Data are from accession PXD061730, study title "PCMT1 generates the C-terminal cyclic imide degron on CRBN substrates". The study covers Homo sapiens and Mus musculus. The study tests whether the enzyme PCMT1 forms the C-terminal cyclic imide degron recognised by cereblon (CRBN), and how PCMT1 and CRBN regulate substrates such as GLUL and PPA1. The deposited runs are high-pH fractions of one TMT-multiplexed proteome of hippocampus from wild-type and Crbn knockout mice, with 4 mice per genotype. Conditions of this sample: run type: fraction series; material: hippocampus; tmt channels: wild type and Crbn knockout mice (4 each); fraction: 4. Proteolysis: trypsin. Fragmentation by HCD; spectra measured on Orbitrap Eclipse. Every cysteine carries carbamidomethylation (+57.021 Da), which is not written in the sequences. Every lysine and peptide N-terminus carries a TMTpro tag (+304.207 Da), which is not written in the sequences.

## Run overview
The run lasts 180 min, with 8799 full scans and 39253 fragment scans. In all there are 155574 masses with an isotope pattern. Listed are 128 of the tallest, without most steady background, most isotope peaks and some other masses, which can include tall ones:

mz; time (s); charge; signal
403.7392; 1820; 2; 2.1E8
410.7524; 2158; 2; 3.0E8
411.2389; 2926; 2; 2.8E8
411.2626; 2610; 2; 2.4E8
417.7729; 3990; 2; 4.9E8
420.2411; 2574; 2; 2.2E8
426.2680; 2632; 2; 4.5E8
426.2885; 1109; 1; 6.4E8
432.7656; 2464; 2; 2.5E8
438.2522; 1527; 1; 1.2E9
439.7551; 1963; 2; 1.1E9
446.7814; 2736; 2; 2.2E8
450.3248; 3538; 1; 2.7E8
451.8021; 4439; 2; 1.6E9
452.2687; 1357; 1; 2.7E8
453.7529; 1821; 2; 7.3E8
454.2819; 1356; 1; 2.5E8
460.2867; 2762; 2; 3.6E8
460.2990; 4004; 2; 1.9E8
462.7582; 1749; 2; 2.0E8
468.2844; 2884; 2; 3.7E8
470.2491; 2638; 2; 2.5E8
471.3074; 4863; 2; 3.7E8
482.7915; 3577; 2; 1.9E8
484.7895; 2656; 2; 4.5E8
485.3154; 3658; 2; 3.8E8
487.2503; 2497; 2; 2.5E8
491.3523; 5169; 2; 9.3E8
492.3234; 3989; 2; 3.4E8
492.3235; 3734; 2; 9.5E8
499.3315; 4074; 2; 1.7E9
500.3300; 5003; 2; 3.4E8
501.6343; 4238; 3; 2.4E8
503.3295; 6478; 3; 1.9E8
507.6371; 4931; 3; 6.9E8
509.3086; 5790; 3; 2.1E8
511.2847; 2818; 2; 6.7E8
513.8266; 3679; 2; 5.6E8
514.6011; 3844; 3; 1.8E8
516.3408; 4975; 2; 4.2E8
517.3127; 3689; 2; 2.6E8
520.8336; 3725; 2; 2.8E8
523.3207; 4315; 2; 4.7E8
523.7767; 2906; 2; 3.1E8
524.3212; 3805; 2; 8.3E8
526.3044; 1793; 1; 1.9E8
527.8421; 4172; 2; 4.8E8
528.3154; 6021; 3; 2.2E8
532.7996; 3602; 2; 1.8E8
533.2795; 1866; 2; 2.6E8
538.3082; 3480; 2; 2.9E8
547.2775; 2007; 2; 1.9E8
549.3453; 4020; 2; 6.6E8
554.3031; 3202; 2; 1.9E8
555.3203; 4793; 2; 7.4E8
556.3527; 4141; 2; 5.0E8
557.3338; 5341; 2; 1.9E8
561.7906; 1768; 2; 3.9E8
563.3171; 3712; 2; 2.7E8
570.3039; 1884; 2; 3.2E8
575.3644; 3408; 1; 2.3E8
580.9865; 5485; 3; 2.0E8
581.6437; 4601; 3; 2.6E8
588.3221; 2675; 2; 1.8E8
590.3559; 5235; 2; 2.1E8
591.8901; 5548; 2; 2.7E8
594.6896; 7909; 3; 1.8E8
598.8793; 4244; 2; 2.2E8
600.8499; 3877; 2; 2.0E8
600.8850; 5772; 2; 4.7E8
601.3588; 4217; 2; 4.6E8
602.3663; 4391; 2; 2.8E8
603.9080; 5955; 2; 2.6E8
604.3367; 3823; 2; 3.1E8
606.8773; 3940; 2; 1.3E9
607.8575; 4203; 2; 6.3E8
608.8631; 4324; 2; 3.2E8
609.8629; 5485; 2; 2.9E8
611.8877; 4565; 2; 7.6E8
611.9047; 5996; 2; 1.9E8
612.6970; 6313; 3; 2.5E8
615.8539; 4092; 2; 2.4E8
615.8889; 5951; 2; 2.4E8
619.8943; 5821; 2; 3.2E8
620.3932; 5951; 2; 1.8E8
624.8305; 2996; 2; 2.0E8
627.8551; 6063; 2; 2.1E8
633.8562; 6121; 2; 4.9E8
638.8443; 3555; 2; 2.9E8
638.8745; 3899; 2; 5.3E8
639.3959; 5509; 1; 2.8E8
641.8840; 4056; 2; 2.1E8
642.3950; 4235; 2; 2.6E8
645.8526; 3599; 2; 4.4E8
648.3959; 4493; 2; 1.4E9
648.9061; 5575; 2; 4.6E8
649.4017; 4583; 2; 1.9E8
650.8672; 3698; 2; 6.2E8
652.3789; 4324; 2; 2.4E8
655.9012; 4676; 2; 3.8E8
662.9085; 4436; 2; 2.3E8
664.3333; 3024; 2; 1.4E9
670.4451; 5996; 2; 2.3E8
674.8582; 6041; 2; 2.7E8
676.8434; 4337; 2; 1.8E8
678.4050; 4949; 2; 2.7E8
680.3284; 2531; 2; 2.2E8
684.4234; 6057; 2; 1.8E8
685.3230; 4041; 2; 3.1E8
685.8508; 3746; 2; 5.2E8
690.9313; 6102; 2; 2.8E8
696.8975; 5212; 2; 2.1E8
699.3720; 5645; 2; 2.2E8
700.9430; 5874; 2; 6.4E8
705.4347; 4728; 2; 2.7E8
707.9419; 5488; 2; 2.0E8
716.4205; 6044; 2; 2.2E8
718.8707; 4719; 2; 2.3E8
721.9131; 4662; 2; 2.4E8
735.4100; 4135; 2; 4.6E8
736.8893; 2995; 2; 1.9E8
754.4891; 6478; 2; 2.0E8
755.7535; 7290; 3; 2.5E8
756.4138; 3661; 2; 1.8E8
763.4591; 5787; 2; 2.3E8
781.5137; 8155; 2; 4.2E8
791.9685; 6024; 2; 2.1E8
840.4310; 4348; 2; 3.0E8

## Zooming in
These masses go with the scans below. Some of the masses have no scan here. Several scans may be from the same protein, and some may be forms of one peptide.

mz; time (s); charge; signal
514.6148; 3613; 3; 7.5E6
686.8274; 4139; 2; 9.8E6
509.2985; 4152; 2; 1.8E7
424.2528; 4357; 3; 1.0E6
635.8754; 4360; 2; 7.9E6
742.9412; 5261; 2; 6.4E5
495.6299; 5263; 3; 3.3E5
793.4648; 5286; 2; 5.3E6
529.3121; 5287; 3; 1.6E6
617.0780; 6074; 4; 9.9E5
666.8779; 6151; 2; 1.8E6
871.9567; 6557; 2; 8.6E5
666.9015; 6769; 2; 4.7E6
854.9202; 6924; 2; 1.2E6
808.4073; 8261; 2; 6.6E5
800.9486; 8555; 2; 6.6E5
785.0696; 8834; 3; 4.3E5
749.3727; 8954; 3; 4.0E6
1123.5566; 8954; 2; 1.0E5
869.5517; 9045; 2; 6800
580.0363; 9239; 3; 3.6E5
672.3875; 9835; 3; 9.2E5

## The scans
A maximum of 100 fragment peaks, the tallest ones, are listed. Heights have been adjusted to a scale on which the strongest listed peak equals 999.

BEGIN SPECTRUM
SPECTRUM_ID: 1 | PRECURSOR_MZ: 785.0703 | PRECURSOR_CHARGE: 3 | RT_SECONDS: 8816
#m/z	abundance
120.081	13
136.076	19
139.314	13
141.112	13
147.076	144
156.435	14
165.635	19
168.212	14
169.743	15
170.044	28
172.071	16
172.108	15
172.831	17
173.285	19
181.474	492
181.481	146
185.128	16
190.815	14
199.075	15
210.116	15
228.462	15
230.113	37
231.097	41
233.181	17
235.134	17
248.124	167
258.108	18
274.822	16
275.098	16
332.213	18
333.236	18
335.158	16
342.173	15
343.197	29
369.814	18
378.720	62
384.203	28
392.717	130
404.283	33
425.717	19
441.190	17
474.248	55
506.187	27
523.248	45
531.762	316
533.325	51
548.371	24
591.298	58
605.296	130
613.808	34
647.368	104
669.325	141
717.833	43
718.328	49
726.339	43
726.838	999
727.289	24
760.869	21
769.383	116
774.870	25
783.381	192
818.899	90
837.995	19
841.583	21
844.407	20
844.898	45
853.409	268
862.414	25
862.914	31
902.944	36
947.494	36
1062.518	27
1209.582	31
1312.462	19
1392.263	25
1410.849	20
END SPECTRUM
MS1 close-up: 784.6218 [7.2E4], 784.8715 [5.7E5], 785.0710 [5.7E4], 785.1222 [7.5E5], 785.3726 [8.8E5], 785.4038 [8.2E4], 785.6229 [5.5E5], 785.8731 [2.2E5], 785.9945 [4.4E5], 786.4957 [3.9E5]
Ions assigned:
ion	m/z
y1	147.076
y2	248.124
b1	404.283
b2	533.325
b3	647.368
b4(2+)	392.717
b5	947.494
b5(2+)	474.248
b6	1062.518
b6(2+)	531.762
b7	1209.582
b7(2+)	605.296
b8(2+)	669.325
b9(2+)	726.838
b10(2+)	783.381
b11(2+)	818.899
b12(2+)	862.414
y2-H2O	230.113
y2-NH3	231.097
y3-H2O	343.197
b4-NH3(2+)	384.203
b6-NH3(2+)	523.248
b9-H2O(2+)	717.833
b9-NH3(2+)	718.328
b10-NH3(2+)	774.870
b12-H2O(2+)	853.409
b13-H2O(2+)	902.944
int(IA)	185.128
int(DFQD)	506.187
imm F	120.081
imm Y	136.076
b12(2+) M+1	862.914
Possible identities:
#1 VENHYDFQDIASVVALTQ - 0.99
From: Synapsin-2 (Syn2, Q64332)

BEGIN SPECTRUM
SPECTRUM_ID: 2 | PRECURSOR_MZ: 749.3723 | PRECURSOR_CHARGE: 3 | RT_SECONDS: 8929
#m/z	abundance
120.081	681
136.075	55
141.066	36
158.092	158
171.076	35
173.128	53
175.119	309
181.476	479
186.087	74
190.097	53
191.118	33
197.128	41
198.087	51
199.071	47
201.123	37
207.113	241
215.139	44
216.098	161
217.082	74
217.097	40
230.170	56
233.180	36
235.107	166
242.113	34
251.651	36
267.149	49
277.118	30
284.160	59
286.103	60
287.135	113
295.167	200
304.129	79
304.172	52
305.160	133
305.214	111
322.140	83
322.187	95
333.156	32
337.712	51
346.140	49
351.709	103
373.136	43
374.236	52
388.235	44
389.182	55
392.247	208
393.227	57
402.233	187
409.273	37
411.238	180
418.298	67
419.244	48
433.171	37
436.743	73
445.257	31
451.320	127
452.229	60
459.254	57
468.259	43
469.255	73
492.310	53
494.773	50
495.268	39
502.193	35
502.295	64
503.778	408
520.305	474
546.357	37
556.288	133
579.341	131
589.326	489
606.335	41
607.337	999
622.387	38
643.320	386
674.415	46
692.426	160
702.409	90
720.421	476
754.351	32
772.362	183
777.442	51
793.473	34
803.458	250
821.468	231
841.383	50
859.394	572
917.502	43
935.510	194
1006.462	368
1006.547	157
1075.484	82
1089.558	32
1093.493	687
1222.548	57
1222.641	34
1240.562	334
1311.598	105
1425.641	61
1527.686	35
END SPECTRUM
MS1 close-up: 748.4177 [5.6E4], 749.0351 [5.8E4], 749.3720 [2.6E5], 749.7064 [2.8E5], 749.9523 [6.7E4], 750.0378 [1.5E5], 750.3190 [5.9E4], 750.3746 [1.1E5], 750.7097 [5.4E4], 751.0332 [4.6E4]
Ions assigned:
ion	m/z
y1	175.119
y2	322.187
y3	469.255
y4	556.288
y5	643.320
y6	772.362
y7	859.394
y8	1006.462
y9	1093.493
y10	1240.562
y11	1311.598
y12	1425.641
b1	392.247
b2	520.305
b3	607.337
b4	720.421
b5	821.468
b6	935.510
b7	1006.547
y1-NH3	158.092
y2-NH3	305.160
y3-NH3	452.229
y6-H2O	754.351
y7-H2O	841.383
y9-H2O	1075.484
y10-H2O	1222.548
b2-H2O	502.295
b3-H2O	589.326
b4-H2O	702.409
b5-H2O	803.458
b6-H2O	917.502
b9-H2O	1222.641
a2	492.310
a3	579.341
a4	692.426
a5	793.473
int(SL-CO)	173.128
int(NA)	186.087
int(LT-H2O)	197.128
int(QS-H2O)	198.087
int(SE-H2O)	199.071
int(SL)	201.123
int(FS-CO)	207.113
int(LT)	215.139
int(QS)	216.098
int(SE)	217.082
int(FS-H2O)	217.097
int(FS)	235.107
int(TNA)	287.135
int(SFS-H2O)	304.129
int(SFS)	322.140
int(NAF)	333.156
imm F	120.081
tag ion	305.214
Possible identities:
#1 SQSLTNAFSFSESSFFR - 0.99
From: Synapsin-2 (Syn2, Q64332)

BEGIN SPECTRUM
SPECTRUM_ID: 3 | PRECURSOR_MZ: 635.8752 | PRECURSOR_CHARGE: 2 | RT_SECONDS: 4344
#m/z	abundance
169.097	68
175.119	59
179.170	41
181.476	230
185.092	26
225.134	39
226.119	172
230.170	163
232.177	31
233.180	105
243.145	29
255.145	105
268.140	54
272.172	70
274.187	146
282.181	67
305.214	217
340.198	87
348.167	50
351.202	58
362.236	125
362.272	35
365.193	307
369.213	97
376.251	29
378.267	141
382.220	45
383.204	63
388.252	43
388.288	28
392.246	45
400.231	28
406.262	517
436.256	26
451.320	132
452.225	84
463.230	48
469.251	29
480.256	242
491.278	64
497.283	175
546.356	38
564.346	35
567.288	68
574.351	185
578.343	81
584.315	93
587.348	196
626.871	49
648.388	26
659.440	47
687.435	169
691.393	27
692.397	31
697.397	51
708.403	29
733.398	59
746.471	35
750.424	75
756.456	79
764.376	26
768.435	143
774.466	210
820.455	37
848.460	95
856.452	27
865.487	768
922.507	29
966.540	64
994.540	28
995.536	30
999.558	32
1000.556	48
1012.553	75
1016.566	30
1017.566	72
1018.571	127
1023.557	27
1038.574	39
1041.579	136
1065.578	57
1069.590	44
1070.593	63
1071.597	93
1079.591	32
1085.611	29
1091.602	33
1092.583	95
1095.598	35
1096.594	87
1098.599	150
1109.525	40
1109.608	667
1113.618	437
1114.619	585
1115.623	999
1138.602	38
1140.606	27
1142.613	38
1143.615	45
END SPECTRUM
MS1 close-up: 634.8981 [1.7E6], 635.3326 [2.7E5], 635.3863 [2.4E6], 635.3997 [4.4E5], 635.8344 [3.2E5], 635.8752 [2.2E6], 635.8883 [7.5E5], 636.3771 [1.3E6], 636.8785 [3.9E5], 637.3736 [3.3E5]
Ions assigned:
ion	m/z
y2	272.172
y3	400.231
y4	497.283
y5	584.315
y6	697.397
y7	768.435
y8	865.487
b1	406.262
b3	574.351
b4	687.435
b5	774.466
b8(2+)	578.343
y2-NH3	255.145
y3-H2O	382.220
y3-NH3	383.204
y4-NH3	480.256
y5-NH3	567.288
y6-H2O(2+)	340.198
y7-H2O	750.424
y8-NH3	848.460
b5-H2O	756.456
a1	378.267
a3	546.356
a4	659.440
a5	746.471
parent-H2O(2+)	626.871
int(PAL)	282.181
int(PALS)	369.213
int(SPQR)	469.251
tag ion	305.214
Possible identities:
#1 TPALSPQRP - 0.99
From: Synapsin-2 (Syn2, Q64332)

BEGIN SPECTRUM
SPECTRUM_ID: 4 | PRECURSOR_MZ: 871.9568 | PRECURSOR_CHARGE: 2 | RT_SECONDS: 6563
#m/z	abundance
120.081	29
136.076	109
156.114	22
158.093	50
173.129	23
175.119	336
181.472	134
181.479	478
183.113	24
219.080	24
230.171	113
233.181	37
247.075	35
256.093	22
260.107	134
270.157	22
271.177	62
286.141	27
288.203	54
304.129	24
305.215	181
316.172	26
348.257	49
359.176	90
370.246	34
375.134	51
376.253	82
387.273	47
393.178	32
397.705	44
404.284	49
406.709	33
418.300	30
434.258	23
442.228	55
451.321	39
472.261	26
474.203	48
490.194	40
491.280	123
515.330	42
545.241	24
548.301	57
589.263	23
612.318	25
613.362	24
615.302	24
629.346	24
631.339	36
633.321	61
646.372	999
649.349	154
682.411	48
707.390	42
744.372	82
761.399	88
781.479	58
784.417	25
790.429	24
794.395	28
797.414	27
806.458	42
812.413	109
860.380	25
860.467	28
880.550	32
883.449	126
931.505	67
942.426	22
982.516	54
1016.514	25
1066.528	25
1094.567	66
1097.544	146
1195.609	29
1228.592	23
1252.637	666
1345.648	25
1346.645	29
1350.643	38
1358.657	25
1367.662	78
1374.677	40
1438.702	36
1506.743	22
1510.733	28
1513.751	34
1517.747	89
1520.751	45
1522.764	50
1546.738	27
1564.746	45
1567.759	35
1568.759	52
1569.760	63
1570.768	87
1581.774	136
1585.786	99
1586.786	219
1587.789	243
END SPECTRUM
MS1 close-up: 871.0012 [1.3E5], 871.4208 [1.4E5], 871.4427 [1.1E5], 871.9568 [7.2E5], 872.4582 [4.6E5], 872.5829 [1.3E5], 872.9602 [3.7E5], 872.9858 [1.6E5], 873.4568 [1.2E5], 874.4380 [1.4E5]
Ions assigned:
ion	m/z
y1	175.119
y2	288.203
y3	387.273
y4	515.330
y5	646.372
y6	761.399
y7	860.467
y8	931.505
y9	1094.567
y10	1195.609
y11	1252.637
y12	1367.662
b1	376.253
b2	491.280
b3	548.301
b4	649.349
b5	812.413
b6	883.449
b7	982.516
b8	1097.544
b9	1228.592
y1-NH3	158.093
y2-NH3	271.177
y3-NH3	370.246
y5-NH3	629.346
y6-NH3	744.372
y12-NH3	1350.643
b4-H2O	631.339
b5-H2O	794.395
a1	348.257
a5	784.417
int(DM-CO)	219.080
int(DM)	247.075
int(MQ)	260.107
int(AVD)	286.141
int(MQV)	359.176
int(DMQ)	375.134
int(GTYA)	393.178
int(MQVL)	472.261
int(VDMQ)	474.203
imm Y	136.076
tag ion	305.215
Possible identities:
#1 ADGTYAVDMQVLR - 0.99
From: Synapsin-2 (Syn2, Q64332)

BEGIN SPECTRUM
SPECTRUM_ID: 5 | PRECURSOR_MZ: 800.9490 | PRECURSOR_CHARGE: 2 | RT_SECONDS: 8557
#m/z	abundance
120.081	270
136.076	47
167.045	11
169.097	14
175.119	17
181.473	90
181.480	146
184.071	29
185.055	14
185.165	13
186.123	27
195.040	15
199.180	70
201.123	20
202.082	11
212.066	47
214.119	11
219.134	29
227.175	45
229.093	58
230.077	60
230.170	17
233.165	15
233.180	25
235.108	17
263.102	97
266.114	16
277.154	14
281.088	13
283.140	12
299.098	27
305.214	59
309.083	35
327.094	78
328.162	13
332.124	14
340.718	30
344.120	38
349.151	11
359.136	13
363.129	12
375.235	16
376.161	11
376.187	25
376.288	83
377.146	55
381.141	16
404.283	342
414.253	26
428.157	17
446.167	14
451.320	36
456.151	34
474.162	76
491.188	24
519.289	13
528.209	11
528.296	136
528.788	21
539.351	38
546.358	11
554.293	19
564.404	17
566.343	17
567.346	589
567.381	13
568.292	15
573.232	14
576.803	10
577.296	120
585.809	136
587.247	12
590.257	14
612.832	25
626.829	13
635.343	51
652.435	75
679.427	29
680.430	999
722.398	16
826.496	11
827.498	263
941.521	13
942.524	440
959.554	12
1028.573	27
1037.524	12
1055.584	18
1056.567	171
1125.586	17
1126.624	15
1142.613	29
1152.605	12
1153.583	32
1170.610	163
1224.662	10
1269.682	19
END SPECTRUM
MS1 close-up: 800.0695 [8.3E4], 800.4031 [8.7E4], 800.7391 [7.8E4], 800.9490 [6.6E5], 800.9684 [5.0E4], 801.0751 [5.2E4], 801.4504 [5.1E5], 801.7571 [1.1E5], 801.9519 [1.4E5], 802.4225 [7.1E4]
Ions assigned:
ion	m/z
y2	219.134
b1	404.283
b2	567.346
b3	680.430
b4	827.498
b5	942.524
b6	1056.567
b7	1170.610
b8	1269.682
y2-H2O	201.123
b7-H2O	1152.605
b7-NH3	1153.583
a1	376.288
a2	539.351
a3	652.435
a6	1028.573
a7	1142.613
int(NV-CO)	186.123
int(IL-CO)	199.180
int(DN-CO)	202.082
int(NV)	214.119
int(IL)	227.175
int(NN)	229.093
int(DN)	230.077
int(FD-CO)	235.108
int(FD)	263.102
int(YL)	277.154
int(NNV)	328.162
int(DNN)	344.120
int(LFD)	376.187
int(FDN)	377.146
int(FDNN)	491.188
imm F	120.081
imm Y	136.076
tag ion	305.214
Possible identities:
#1 VYLFDNNVILS - 0.99
From: CDP-diacylglycerol--glycerol-3-phosphate 3-phosphatidyltransferase, mitochondrial (Pgs1, Q8BHF7)

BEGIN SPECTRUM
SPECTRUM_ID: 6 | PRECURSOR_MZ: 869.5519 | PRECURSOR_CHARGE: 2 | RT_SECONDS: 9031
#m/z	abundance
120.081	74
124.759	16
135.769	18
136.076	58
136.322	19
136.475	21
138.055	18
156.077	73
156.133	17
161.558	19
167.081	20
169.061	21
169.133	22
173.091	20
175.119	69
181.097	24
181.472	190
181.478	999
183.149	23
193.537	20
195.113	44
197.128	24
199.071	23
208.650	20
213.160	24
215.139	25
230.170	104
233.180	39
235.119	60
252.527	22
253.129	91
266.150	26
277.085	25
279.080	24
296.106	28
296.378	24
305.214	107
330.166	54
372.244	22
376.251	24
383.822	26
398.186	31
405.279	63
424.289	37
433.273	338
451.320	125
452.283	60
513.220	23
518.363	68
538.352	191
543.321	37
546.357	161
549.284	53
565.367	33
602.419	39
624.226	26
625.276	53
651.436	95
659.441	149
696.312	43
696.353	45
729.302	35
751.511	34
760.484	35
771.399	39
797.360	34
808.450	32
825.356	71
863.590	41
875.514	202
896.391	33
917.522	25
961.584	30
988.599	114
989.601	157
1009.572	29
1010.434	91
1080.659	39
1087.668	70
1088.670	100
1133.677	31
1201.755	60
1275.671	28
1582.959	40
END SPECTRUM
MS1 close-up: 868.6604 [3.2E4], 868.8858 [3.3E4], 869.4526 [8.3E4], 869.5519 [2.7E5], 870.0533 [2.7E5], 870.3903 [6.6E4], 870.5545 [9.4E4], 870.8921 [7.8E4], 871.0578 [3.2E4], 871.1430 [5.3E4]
Ions assigned:
ion	m/z
y1	451.320
y2	538.352
y3	651.436
y5	863.590
b1	433.273
b2	546.357
b3	659.441
b4	760.484
b5	875.514
b6	988.599
b7	1087.668
y6-NH3	961.584
a1	405.279
a2	518.363
int(ITD)	330.166
tag ion	305.214
Possible identities:
#1 QLITDLVISK - 0.99
From: Synapsin-2 (Syn2, Q64332)

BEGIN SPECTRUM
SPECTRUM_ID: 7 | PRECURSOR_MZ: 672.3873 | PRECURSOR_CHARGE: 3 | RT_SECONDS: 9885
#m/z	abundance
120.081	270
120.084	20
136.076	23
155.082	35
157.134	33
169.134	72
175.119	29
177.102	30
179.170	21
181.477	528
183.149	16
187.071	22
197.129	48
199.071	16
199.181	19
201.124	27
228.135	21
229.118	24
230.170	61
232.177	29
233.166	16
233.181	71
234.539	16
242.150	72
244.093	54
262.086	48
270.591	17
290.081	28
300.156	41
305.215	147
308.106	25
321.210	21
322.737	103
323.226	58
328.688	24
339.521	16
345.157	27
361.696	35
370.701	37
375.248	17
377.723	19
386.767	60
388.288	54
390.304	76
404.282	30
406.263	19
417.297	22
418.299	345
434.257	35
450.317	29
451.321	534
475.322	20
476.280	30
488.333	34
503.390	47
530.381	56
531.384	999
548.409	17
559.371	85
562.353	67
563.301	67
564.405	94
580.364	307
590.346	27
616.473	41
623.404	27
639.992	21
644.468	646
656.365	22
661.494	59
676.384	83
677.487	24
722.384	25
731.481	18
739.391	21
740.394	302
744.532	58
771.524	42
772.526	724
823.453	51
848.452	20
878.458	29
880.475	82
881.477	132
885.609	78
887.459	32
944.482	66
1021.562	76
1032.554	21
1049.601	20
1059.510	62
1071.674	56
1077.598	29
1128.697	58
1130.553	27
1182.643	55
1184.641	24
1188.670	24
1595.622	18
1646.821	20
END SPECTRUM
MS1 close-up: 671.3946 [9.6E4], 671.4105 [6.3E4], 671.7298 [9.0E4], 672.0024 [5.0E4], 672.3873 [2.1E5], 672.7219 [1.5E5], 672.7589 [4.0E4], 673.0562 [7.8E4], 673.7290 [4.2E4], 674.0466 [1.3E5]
Ions assigned:
ion	m/z
y1	451.321
y2	580.364
y3	740.394
y3(2+)	370.701
y4	887.459
y5	944.482
y6	1059.510
y7	1130.553
b1	418.299
b2	531.384
b3	644.468
b4	772.526
b5	885.609
b7	1071.674
b8	1128.697
y2-H2O	562.353
y3-H2O	722.384
y3-H2O(2+)	361.696
a1	390.304
a2	503.390
a3	616.473
a4	744.532
int(AD)	187.071
int(IQ)	242.150
int(ADG)	244.093
int(CE-CO)	262.086
int(CE)	290.081
int(LAD)	300.156
int(FC)	308.106
imm F	120.081
tag ion	305.215
Possible identities:
#1 LLIQLADGFCEK - 0.99
From: Triple functional domain protein (Trio, Q0KL02)
Probably mixed in: EEIFGPVMQILK (3+), giving b2 563.301, y2 564.405, b3 676.384, y3 677.487, b4 823.453, b5 880.475

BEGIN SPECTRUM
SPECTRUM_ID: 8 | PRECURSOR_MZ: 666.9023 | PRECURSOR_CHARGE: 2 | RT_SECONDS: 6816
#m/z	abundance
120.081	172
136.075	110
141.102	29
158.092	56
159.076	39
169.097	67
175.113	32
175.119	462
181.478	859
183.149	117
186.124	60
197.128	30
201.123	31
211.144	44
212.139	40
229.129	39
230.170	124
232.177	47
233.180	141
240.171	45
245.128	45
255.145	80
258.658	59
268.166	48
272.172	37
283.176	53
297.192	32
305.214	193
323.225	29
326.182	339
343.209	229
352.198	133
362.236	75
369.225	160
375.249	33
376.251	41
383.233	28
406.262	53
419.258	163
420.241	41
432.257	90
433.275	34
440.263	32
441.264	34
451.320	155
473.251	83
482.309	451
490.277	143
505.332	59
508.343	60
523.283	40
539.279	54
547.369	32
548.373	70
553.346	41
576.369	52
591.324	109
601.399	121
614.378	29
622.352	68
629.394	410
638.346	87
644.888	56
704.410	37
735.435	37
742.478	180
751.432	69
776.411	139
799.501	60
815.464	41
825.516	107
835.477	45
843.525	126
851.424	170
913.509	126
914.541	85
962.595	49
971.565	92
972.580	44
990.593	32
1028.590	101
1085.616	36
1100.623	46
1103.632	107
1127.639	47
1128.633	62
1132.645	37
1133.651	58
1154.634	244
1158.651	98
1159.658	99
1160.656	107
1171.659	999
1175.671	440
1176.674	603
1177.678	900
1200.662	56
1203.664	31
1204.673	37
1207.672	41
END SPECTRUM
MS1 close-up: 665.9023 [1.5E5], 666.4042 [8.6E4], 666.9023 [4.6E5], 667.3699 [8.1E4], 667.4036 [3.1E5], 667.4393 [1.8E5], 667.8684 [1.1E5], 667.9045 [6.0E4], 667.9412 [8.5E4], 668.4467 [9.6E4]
Ions assigned:
ion	m/z
y1	175.119
y3	343.209
y4	490.277
y5	591.324
y6	704.410
y8	914.541
y9	971.565
b1	362.236
b2	419.258
b4	629.394
b5	742.478
b6	843.525
b7	990.593
y1-NH3	158.092
y2-NH3	229.129
y3-NH3	326.182
y4-NH3	473.251
b6-H2O	825.516
b7-H2O	972.580
a4	601.399
a7	962.595
int(GPI)	268.166
imm F	120.081
tag ion	305.214
Possible identities:
#1 GGPILTFPAR - 0.99
From: Triple functional domain protein (Trio, Q0KL02) (or a close relative)

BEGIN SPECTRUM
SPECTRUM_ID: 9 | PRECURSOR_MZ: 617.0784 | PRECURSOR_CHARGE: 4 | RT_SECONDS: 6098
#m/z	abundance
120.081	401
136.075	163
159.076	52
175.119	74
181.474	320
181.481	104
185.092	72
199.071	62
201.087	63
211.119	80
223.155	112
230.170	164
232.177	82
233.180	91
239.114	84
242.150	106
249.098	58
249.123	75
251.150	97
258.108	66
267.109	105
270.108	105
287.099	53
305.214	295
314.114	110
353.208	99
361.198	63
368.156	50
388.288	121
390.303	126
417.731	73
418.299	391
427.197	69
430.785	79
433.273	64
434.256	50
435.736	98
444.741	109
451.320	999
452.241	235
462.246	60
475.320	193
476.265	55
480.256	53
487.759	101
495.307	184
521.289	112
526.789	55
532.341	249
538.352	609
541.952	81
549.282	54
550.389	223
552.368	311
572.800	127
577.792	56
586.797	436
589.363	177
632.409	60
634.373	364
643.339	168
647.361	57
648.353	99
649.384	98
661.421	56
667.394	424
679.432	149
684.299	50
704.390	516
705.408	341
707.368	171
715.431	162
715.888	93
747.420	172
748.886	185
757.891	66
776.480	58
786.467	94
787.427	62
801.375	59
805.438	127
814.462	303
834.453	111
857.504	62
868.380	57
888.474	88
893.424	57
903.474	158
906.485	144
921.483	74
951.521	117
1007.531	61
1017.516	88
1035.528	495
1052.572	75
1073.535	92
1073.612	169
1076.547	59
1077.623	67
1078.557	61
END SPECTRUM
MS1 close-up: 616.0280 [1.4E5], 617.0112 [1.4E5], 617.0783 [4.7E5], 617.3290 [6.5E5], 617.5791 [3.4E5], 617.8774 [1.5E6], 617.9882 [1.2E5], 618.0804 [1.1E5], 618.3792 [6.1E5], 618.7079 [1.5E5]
Ions assigned:
ion	m/z
y1	451.320
y2	538.352
y3	667.394
y4	814.462
y5	951.521
y5(2+)	476.265
y6	1052.572
y6(2+)	526.789
y8(2+)	647.361
y9(2+)	715.888
b1	418.299
b2	475.320
b3	532.341
b4	589.363
b5	704.390
b6	805.438
b7	906.485
b8	1035.528
b9(2+)	586.797
b10(2+)	643.339
b11(2+)	707.368
b12(2+)	757.891
y3-H2O	649.384
b6-H2O	787.427
b7-H2O	888.474
b8-H2O	1017.516
b9-H2O(2+)	577.792
b12-H2O(2+)	748.886
a1	390.303
a8	1007.531
int(TH-CO)	211.119
int(HI-CO)	223.155
int(TH)	239.114
int(IQ)	242.150
int(EH-H2O)	249.098
int(HI)	251.150
int(EH)	267.109
int(GGGD)	287.099
int(TEH)	368.156
int(HIQT)	480.256
imm F	120.081
tag ion	305.214
Possible identities:
#1 IGGGDTTEHIQTHFESK - 0.85
#2 LGGGDTTEHIQTHFESK - 0.15
The I/L forms fit the peaks equally well.
From: AT-rich interactive domain-containing protein 1A (Arid1a, A2BH40) (or a close relative)

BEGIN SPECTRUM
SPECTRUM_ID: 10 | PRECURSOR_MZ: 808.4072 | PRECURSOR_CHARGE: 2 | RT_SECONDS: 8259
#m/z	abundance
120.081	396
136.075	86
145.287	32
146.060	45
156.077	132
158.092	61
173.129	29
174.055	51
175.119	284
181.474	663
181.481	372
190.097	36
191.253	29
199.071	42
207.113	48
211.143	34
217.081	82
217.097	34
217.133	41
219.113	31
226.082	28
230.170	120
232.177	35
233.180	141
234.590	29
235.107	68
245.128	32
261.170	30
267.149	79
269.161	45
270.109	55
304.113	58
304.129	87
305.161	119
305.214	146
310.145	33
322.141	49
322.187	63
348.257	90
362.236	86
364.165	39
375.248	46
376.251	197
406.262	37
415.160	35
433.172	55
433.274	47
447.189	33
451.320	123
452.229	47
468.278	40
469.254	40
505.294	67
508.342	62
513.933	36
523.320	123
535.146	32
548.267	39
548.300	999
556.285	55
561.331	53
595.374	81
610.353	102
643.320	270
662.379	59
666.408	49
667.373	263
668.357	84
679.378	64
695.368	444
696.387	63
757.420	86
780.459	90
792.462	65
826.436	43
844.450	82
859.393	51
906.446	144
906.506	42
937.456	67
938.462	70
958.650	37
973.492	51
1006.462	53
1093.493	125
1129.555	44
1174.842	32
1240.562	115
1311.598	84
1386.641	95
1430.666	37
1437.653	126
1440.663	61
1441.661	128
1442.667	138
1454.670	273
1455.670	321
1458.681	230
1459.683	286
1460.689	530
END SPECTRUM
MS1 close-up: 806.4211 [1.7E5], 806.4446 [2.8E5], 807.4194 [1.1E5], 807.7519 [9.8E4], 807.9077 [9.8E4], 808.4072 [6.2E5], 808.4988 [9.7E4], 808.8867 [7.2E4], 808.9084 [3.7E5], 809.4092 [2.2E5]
Compared with scan 2, this peptide measures about 630.30 Da lighter. Recurring here: scan 2's y2, y3, y4, y5, y7, y8, y9 and y10. Moved by the same mass: scan 2's b7 to 376.251 (b1 here).
Ions assigned:
ion	m/z
y1	175.119
y2	322.187
y3	469.254
y4	556.285
y5	643.320
y7	859.393
y8	1006.462
y9	1093.493
y10	1240.562
b1	376.251
b2	523.320
b3	610.353
b4	757.420
b5	844.450
b6	973.492
y1-NH3	158.092
y2-NH3	305.161
y3-NH3	452.229
b5-H2O	826.436
b8-H2O	1129.555
a1	348.257
int(SES)	304.113
int(SFS-H2O)	304.129
int(SFS)	322.141
imm F	120.081
tag ion	305.214
Possible identities:
#1 AFSFSESSFFR - 0.99
From: Synapsin-2 (Syn2, Q64332)

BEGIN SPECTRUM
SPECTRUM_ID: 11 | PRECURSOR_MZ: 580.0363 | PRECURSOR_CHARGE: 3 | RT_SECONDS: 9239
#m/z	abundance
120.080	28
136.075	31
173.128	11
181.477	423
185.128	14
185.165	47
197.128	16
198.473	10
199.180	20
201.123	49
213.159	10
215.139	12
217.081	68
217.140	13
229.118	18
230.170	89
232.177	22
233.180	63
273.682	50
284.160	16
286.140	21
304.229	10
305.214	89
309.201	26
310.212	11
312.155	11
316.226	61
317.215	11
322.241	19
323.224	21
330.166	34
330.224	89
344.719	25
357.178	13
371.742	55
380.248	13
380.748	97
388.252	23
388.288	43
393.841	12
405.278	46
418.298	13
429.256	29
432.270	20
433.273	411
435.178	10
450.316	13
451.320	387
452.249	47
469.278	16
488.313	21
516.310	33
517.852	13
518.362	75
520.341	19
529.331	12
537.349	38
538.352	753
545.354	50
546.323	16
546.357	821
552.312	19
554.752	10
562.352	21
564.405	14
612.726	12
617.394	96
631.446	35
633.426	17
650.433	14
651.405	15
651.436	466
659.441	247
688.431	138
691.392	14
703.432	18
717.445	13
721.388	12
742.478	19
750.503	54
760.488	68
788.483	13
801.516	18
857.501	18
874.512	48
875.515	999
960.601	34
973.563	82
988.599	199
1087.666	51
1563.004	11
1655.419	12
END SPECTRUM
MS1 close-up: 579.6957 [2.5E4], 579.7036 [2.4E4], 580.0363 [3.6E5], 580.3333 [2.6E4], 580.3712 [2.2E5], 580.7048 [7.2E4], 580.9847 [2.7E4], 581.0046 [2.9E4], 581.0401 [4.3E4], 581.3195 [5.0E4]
The same neutral mass as scan 6, at another charge, but 3 min later. Shared peaks include scan 6's b3, b4, b5, b6, b7, y1, y2 and y3.
Ions assigned:
ion	m/z
y1	451.320
y2	538.352
y3	651.436
y4	750.503
b1	433.273
b2	546.357
b3	659.441
b4	760.488
b5	875.515
b6	988.599
b7	1087.666
y2-H2O	520.341
y3-H2O	633.426
y3-H2O(2+)	317.215
y6-H2O	960.601
b2-NH3	529.331
b4-H2O	742.478
b5-H2O	857.501
a1	405.278
a2	518.362
a3	631.446
int(IS-CO)	173.128
int(LV-CO)	185.165
int(IT-H2O)	197.128
int(IS)	201.123
int(LV)	213.159
int(IT)	215.139
int(TD)	217.081
int(DL)	229.118
int(ITD-H2O)	312.155
int(ITD)	330.166
tag ion	305.214
Possible identities:
#1 QLITDLVISK - 0.99
From: Synapsin-2 (Syn2, Q64332)

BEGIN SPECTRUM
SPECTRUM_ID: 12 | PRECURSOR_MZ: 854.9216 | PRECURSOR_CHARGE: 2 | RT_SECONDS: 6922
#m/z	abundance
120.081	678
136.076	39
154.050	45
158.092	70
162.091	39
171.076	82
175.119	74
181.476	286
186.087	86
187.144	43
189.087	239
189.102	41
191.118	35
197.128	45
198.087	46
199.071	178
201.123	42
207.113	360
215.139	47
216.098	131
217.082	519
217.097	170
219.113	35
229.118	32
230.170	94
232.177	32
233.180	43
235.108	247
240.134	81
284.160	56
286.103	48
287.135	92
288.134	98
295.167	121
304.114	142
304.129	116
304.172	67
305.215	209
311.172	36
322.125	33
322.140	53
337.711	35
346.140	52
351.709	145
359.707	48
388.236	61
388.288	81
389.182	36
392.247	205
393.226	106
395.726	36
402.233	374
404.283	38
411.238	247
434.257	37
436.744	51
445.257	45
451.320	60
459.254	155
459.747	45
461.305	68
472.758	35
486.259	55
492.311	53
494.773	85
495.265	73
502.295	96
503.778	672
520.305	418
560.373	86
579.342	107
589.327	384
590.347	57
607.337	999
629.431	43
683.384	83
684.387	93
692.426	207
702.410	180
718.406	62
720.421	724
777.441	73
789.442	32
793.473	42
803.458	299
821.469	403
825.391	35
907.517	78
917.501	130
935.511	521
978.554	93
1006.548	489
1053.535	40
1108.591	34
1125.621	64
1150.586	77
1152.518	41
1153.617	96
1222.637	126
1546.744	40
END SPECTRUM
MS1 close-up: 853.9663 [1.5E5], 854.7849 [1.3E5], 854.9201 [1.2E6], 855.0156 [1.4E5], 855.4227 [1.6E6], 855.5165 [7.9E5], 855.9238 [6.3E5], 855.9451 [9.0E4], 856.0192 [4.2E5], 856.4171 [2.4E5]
Relative to scan 2, this peptide measures about 537.27 Da lighter. Shared peaks include that scan's b1, b2, b3, b4, b5, b6 and b7. Moved by the same mass: scan 2's y7 to 322.125 (y3 here).
Ions assigned:
ion	m/z
y3	322.125
b1	392.247
b2	520.305
b3	607.337
b4	720.421
b5	821.469
b6	935.511
b7	1006.548
b8	1153.617
y2-H2O	217.082
y3-H2O	304.114
b2-H2O	502.295
b3-H2O	589.327
b4-H2O	702.410
b5-H2O	803.458
b6-H2O	917.501
b9-H2O	1222.637
a2	492.311
a3	579.342
a4	692.426
a5	793.473
a6	907.517
a7	978.554
a8	1125.621
int(NA-CO)	158.092
int(NA)	186.087
int(LT-CO)	187.144
int(AF-CO)	191.118
int(LT-H2O)	197.128
int(QS-H2O)	198.087
int(SL)	201.123
int(FS-CO)	207.113
int(LT)	215.139
int(QS)	216.098
int(FS-H2O)	217.097
int(AF)	219.113
int(FS)	235.108
int(TNA)	287.135
int(SFS-H2O)	304.129
int(SFS)	322.140
imm F	120.081
tag ion	305.215
Possible identities:
#1 SQSLTNAFSFSES - 0.99
From: Synapsin-2 (Syn2, Q64332)

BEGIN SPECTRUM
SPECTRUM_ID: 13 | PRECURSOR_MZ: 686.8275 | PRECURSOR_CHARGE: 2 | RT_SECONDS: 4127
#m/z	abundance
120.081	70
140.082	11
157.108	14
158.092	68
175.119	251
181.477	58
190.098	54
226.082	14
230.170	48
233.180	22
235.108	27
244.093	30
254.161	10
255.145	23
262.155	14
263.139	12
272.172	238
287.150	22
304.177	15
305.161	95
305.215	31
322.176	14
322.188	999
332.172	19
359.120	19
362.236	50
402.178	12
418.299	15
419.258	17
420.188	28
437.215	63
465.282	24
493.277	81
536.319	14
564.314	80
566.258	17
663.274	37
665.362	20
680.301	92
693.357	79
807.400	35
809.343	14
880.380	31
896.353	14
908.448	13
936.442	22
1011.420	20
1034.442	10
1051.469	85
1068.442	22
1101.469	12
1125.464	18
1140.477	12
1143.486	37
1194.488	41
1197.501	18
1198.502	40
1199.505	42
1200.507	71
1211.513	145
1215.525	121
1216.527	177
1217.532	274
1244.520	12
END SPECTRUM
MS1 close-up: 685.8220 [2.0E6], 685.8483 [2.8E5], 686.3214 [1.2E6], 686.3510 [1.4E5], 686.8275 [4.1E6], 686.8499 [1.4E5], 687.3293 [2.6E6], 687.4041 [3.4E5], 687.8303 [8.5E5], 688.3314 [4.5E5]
Ions assigned:
ion	m/z
y1	175.119
y2	322.188
y3	437.215
y4	566.258
y5	680.301
y6	809.343
y7	880.380
y8	1011.420
b1	362.236
b2	493.277
b3	564.314
b4	693.357
b5	807.400
b6	936.442
b7	1051.469
y1-H2O	157.108
y1-NH3	158.092
y2-H2O	304.177
y2-NH3	305.161
y3-NH3	420.188
y5-NH3	663.274
b7-NH3	1034.442
a2	465.282
a3	536.319
a4	665.362
a6	908.448
int(EN-H2O)	226.082
int(EN)	244.093
int(NED)	359.120
imm F	120.081
tag ion	305.215
Possible identities:
#1 GMAENEDFR - 0.99
From: Synapsin-2 (Syn2, Q64332)

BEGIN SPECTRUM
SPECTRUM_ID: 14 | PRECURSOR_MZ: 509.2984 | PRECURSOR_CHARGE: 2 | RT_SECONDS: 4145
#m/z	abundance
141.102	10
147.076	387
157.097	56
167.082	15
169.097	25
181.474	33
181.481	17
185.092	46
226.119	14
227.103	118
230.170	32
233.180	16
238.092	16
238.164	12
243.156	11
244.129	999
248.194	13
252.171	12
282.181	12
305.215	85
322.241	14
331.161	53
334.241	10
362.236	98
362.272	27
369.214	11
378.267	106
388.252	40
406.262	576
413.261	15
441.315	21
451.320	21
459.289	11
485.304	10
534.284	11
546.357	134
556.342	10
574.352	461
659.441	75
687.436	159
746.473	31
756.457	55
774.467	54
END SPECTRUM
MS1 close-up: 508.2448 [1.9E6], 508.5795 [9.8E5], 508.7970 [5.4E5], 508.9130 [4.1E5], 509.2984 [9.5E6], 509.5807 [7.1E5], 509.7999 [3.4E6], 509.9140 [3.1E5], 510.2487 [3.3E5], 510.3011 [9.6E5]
Relative to scan 3, the neutral mass is about 253.15 Da lighter. The peaks in common include scan 3's b1, b3, b4 and b5. Moved by the same mass: scan 3's y3 to 147.076 (y1 here), y4 to 244.129 (y2 here), y5 to 331.161 (y3 here).
Ions assigned:
ion	m/z
y1	147.076
y2	244.129
y3	331.161
b1	406.262
b3	574.352
b4	687.436
b5	774.467
y2-H2O	226.119
y2-NH3	227.103
b2-H2O	485.304
b3-H2O	556.342
b5-H2O	756.457
a1	378.267
a3	546.357
a4	659.441
a5	746.473
int(PA-CO)	141.102
int(SP-CO)	157.097
int(SP-H2O)	167.082
int(PA)	169.097
int(SP)	185.092
int(PAL)	282.181
int(PALS)	369.214
tag ion	305.215
Possible identities:
#1 TPALSPQ - 0.95
From: Synapsin-2 (Syn2, Q64332)

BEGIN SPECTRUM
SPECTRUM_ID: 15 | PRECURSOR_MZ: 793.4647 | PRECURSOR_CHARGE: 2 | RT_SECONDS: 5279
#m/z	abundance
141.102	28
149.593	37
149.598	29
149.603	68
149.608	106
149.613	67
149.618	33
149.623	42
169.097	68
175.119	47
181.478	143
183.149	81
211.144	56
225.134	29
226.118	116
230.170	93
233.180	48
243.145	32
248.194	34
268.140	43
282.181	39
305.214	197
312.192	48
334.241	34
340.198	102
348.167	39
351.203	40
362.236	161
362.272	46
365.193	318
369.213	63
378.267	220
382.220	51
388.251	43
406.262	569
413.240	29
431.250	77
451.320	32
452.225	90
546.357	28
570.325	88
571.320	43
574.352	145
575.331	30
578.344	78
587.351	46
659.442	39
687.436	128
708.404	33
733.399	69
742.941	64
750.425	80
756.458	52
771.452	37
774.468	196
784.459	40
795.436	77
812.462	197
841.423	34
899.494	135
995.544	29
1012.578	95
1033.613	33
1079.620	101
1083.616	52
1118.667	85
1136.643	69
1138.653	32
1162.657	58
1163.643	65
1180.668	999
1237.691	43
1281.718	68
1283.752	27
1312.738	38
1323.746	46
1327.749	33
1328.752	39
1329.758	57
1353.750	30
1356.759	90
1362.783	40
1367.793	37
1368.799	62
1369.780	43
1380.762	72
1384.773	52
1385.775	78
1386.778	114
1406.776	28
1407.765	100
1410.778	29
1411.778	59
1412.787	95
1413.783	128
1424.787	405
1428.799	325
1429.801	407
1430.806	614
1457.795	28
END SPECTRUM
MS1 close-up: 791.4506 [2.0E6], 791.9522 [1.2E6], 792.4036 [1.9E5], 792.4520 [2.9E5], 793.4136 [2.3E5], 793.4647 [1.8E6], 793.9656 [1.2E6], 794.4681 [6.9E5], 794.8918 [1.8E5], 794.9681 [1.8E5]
Against scan 3, this peptide measures about 315.18 Da heavier. Recurring here: that scan's b1, b3, b4, b5 and b8(2+). Shifted by that mass: that scan's y2 to 587.351 (y5 here), y4 to 812.462 (y7 here), y5 to 899.494 (y8 here), y6 to 1012.578 (y9 here), y7 to 1083.616 (y10 here).
Ions assigned:
ion	m/z
y4	431.250
y5	587.351
y7	812.462
y8	899.494
y9	1012.578
y10	1083.616
y11	1180.668
b1	406.262
b3	574.352
b4	687.436
b5	774.468
b8(2+)	578.344
y4-H2O	413.240
y5-NH3	570.325
y7-NH3	795.436
y9-NH3	995.544
y11-H2O	1162.657
y11-NH3	1163.643
b5-H2O	756.458
b8-NH3	1138.653
a1	378.267
a3	546.357
a4	659.442
parent-H2O(2+)	784.459
int(PAL)	282.181
int(PLT)	312.192
int(PALS)	369.213
int(PQR)	382.220
tag ion	305.214
Possible identities:
#1 TPALSPQRPLTT - 0.99
From: Synapsin-2 (Syn2, Q64332)

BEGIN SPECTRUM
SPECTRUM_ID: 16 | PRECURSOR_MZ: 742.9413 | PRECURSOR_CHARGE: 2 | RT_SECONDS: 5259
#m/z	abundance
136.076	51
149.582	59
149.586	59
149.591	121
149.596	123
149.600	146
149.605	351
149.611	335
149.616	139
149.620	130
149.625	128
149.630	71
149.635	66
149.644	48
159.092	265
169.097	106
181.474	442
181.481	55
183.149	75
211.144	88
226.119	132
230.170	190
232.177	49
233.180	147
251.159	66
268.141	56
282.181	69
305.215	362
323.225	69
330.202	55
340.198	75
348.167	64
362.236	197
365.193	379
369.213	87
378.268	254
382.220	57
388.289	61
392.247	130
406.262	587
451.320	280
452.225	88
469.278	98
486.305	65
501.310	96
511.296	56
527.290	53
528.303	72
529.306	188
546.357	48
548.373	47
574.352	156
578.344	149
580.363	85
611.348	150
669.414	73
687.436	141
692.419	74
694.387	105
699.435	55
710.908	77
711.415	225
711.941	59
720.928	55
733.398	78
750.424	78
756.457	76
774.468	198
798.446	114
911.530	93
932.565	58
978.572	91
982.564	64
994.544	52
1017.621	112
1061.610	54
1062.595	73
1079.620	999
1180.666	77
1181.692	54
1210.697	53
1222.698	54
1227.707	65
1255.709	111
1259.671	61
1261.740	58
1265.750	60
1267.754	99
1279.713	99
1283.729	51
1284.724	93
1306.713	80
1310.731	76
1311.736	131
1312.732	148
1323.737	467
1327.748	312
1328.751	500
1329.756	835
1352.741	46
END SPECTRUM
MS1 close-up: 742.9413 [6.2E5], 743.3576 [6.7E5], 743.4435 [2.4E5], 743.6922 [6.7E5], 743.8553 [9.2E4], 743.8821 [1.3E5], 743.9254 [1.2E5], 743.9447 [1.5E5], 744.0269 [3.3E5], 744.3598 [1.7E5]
Against scan 15, the neutral mass is about 101.05 Da lighter. The peaks in common include scan 15's b1, b3, b4, b5 and b8(2+). Shifted by that mass: that scan's y4 to 330.202 (y3 here), y5 to 486.305 (y4 here), y7 to 711.415 (y6 here), y8 to 798.446 (y7 here), y9 to 911.530 (y8 here).
Ions assigned:
ion	m/z
y3	330.202
y4	486.305
y6	711.415
y7	798.446
y8	911.530
y9	982.564
y10	1079.620
b1	406.262
b3	574.352
b4	687.436
b5	774.468
b8(2+)	578.344
y4-NH3	469.278
y6-NH3	694.387
y10-H2O	1061.610
y10-NH3	1062.595
b5-H2O	756.457
a1	378.268
a3	546.357
int(PAL)	282.181
int(PALS)	369.213
int(PQR)	382.220
tag ion	305.215
Possible identities:
#1 TPALSPQRPLT - 0.99
From: Synapsin-2 (Syn2, Q64332)

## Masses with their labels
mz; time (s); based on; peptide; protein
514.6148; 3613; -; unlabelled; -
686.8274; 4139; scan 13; GMAENEDFR; Syn2
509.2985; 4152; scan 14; TPALSPQ; Syn2
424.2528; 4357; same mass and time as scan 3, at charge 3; TPALSPQRP; Syn2
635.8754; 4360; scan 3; TPALSPQRP; Syn2
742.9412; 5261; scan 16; TPALSPQRPLT; Syn2
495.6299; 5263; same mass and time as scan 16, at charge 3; TPALSPQRPLT; Syn2
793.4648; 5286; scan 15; TPALSPQRPLTT; Syn2
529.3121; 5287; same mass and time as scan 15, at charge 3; TPALSPQRPLTT; Syn2
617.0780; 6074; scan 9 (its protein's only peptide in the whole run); IGGGDTTEHIQTHFESK; Arid1a (or a close relative) (rests on one peptide)
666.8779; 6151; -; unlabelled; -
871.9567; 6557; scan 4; ADGTYAVDMQVLR; Syn2
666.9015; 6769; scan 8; GGPILTFPAR; Trio (or a close relative)
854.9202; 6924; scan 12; SQSLTNAFSFSES; Syn2
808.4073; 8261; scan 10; AFSFSESSFFR; Syn2
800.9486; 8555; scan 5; VYLFDNNVILS; Pgs1
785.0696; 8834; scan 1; VENHYDFQDIASVVALTQ; Syn2
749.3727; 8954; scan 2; SQSLTNAFSFSESSFFR; Syn2
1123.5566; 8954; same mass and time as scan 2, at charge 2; SQSLTNAFSFSESSFFR; Syn2
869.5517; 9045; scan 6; QLITDLVISK; Syn2
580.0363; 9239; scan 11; QLITDLVISK; Syn2
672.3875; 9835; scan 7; LLIQLADGFCEK; Trio

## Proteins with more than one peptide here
- Scans 1, 2, 3, 4, 6, 10, 11, 12, 13, 14, 15 and 16: 11 peptides of Synapsin-2 (Syn2, Q64332). These scans cover residues 158-170, 192-200, 283-300, 405-414, 422-433 and 544-560 of its 586 residues.
- Scans 7 and 8: 2 peptides of Triple functional domain protein (Trio, Q0KL02). These scans cover residues 84-93 and 1198-1209 of its 3102 residues. 1 of the peptides could also come from a close relative.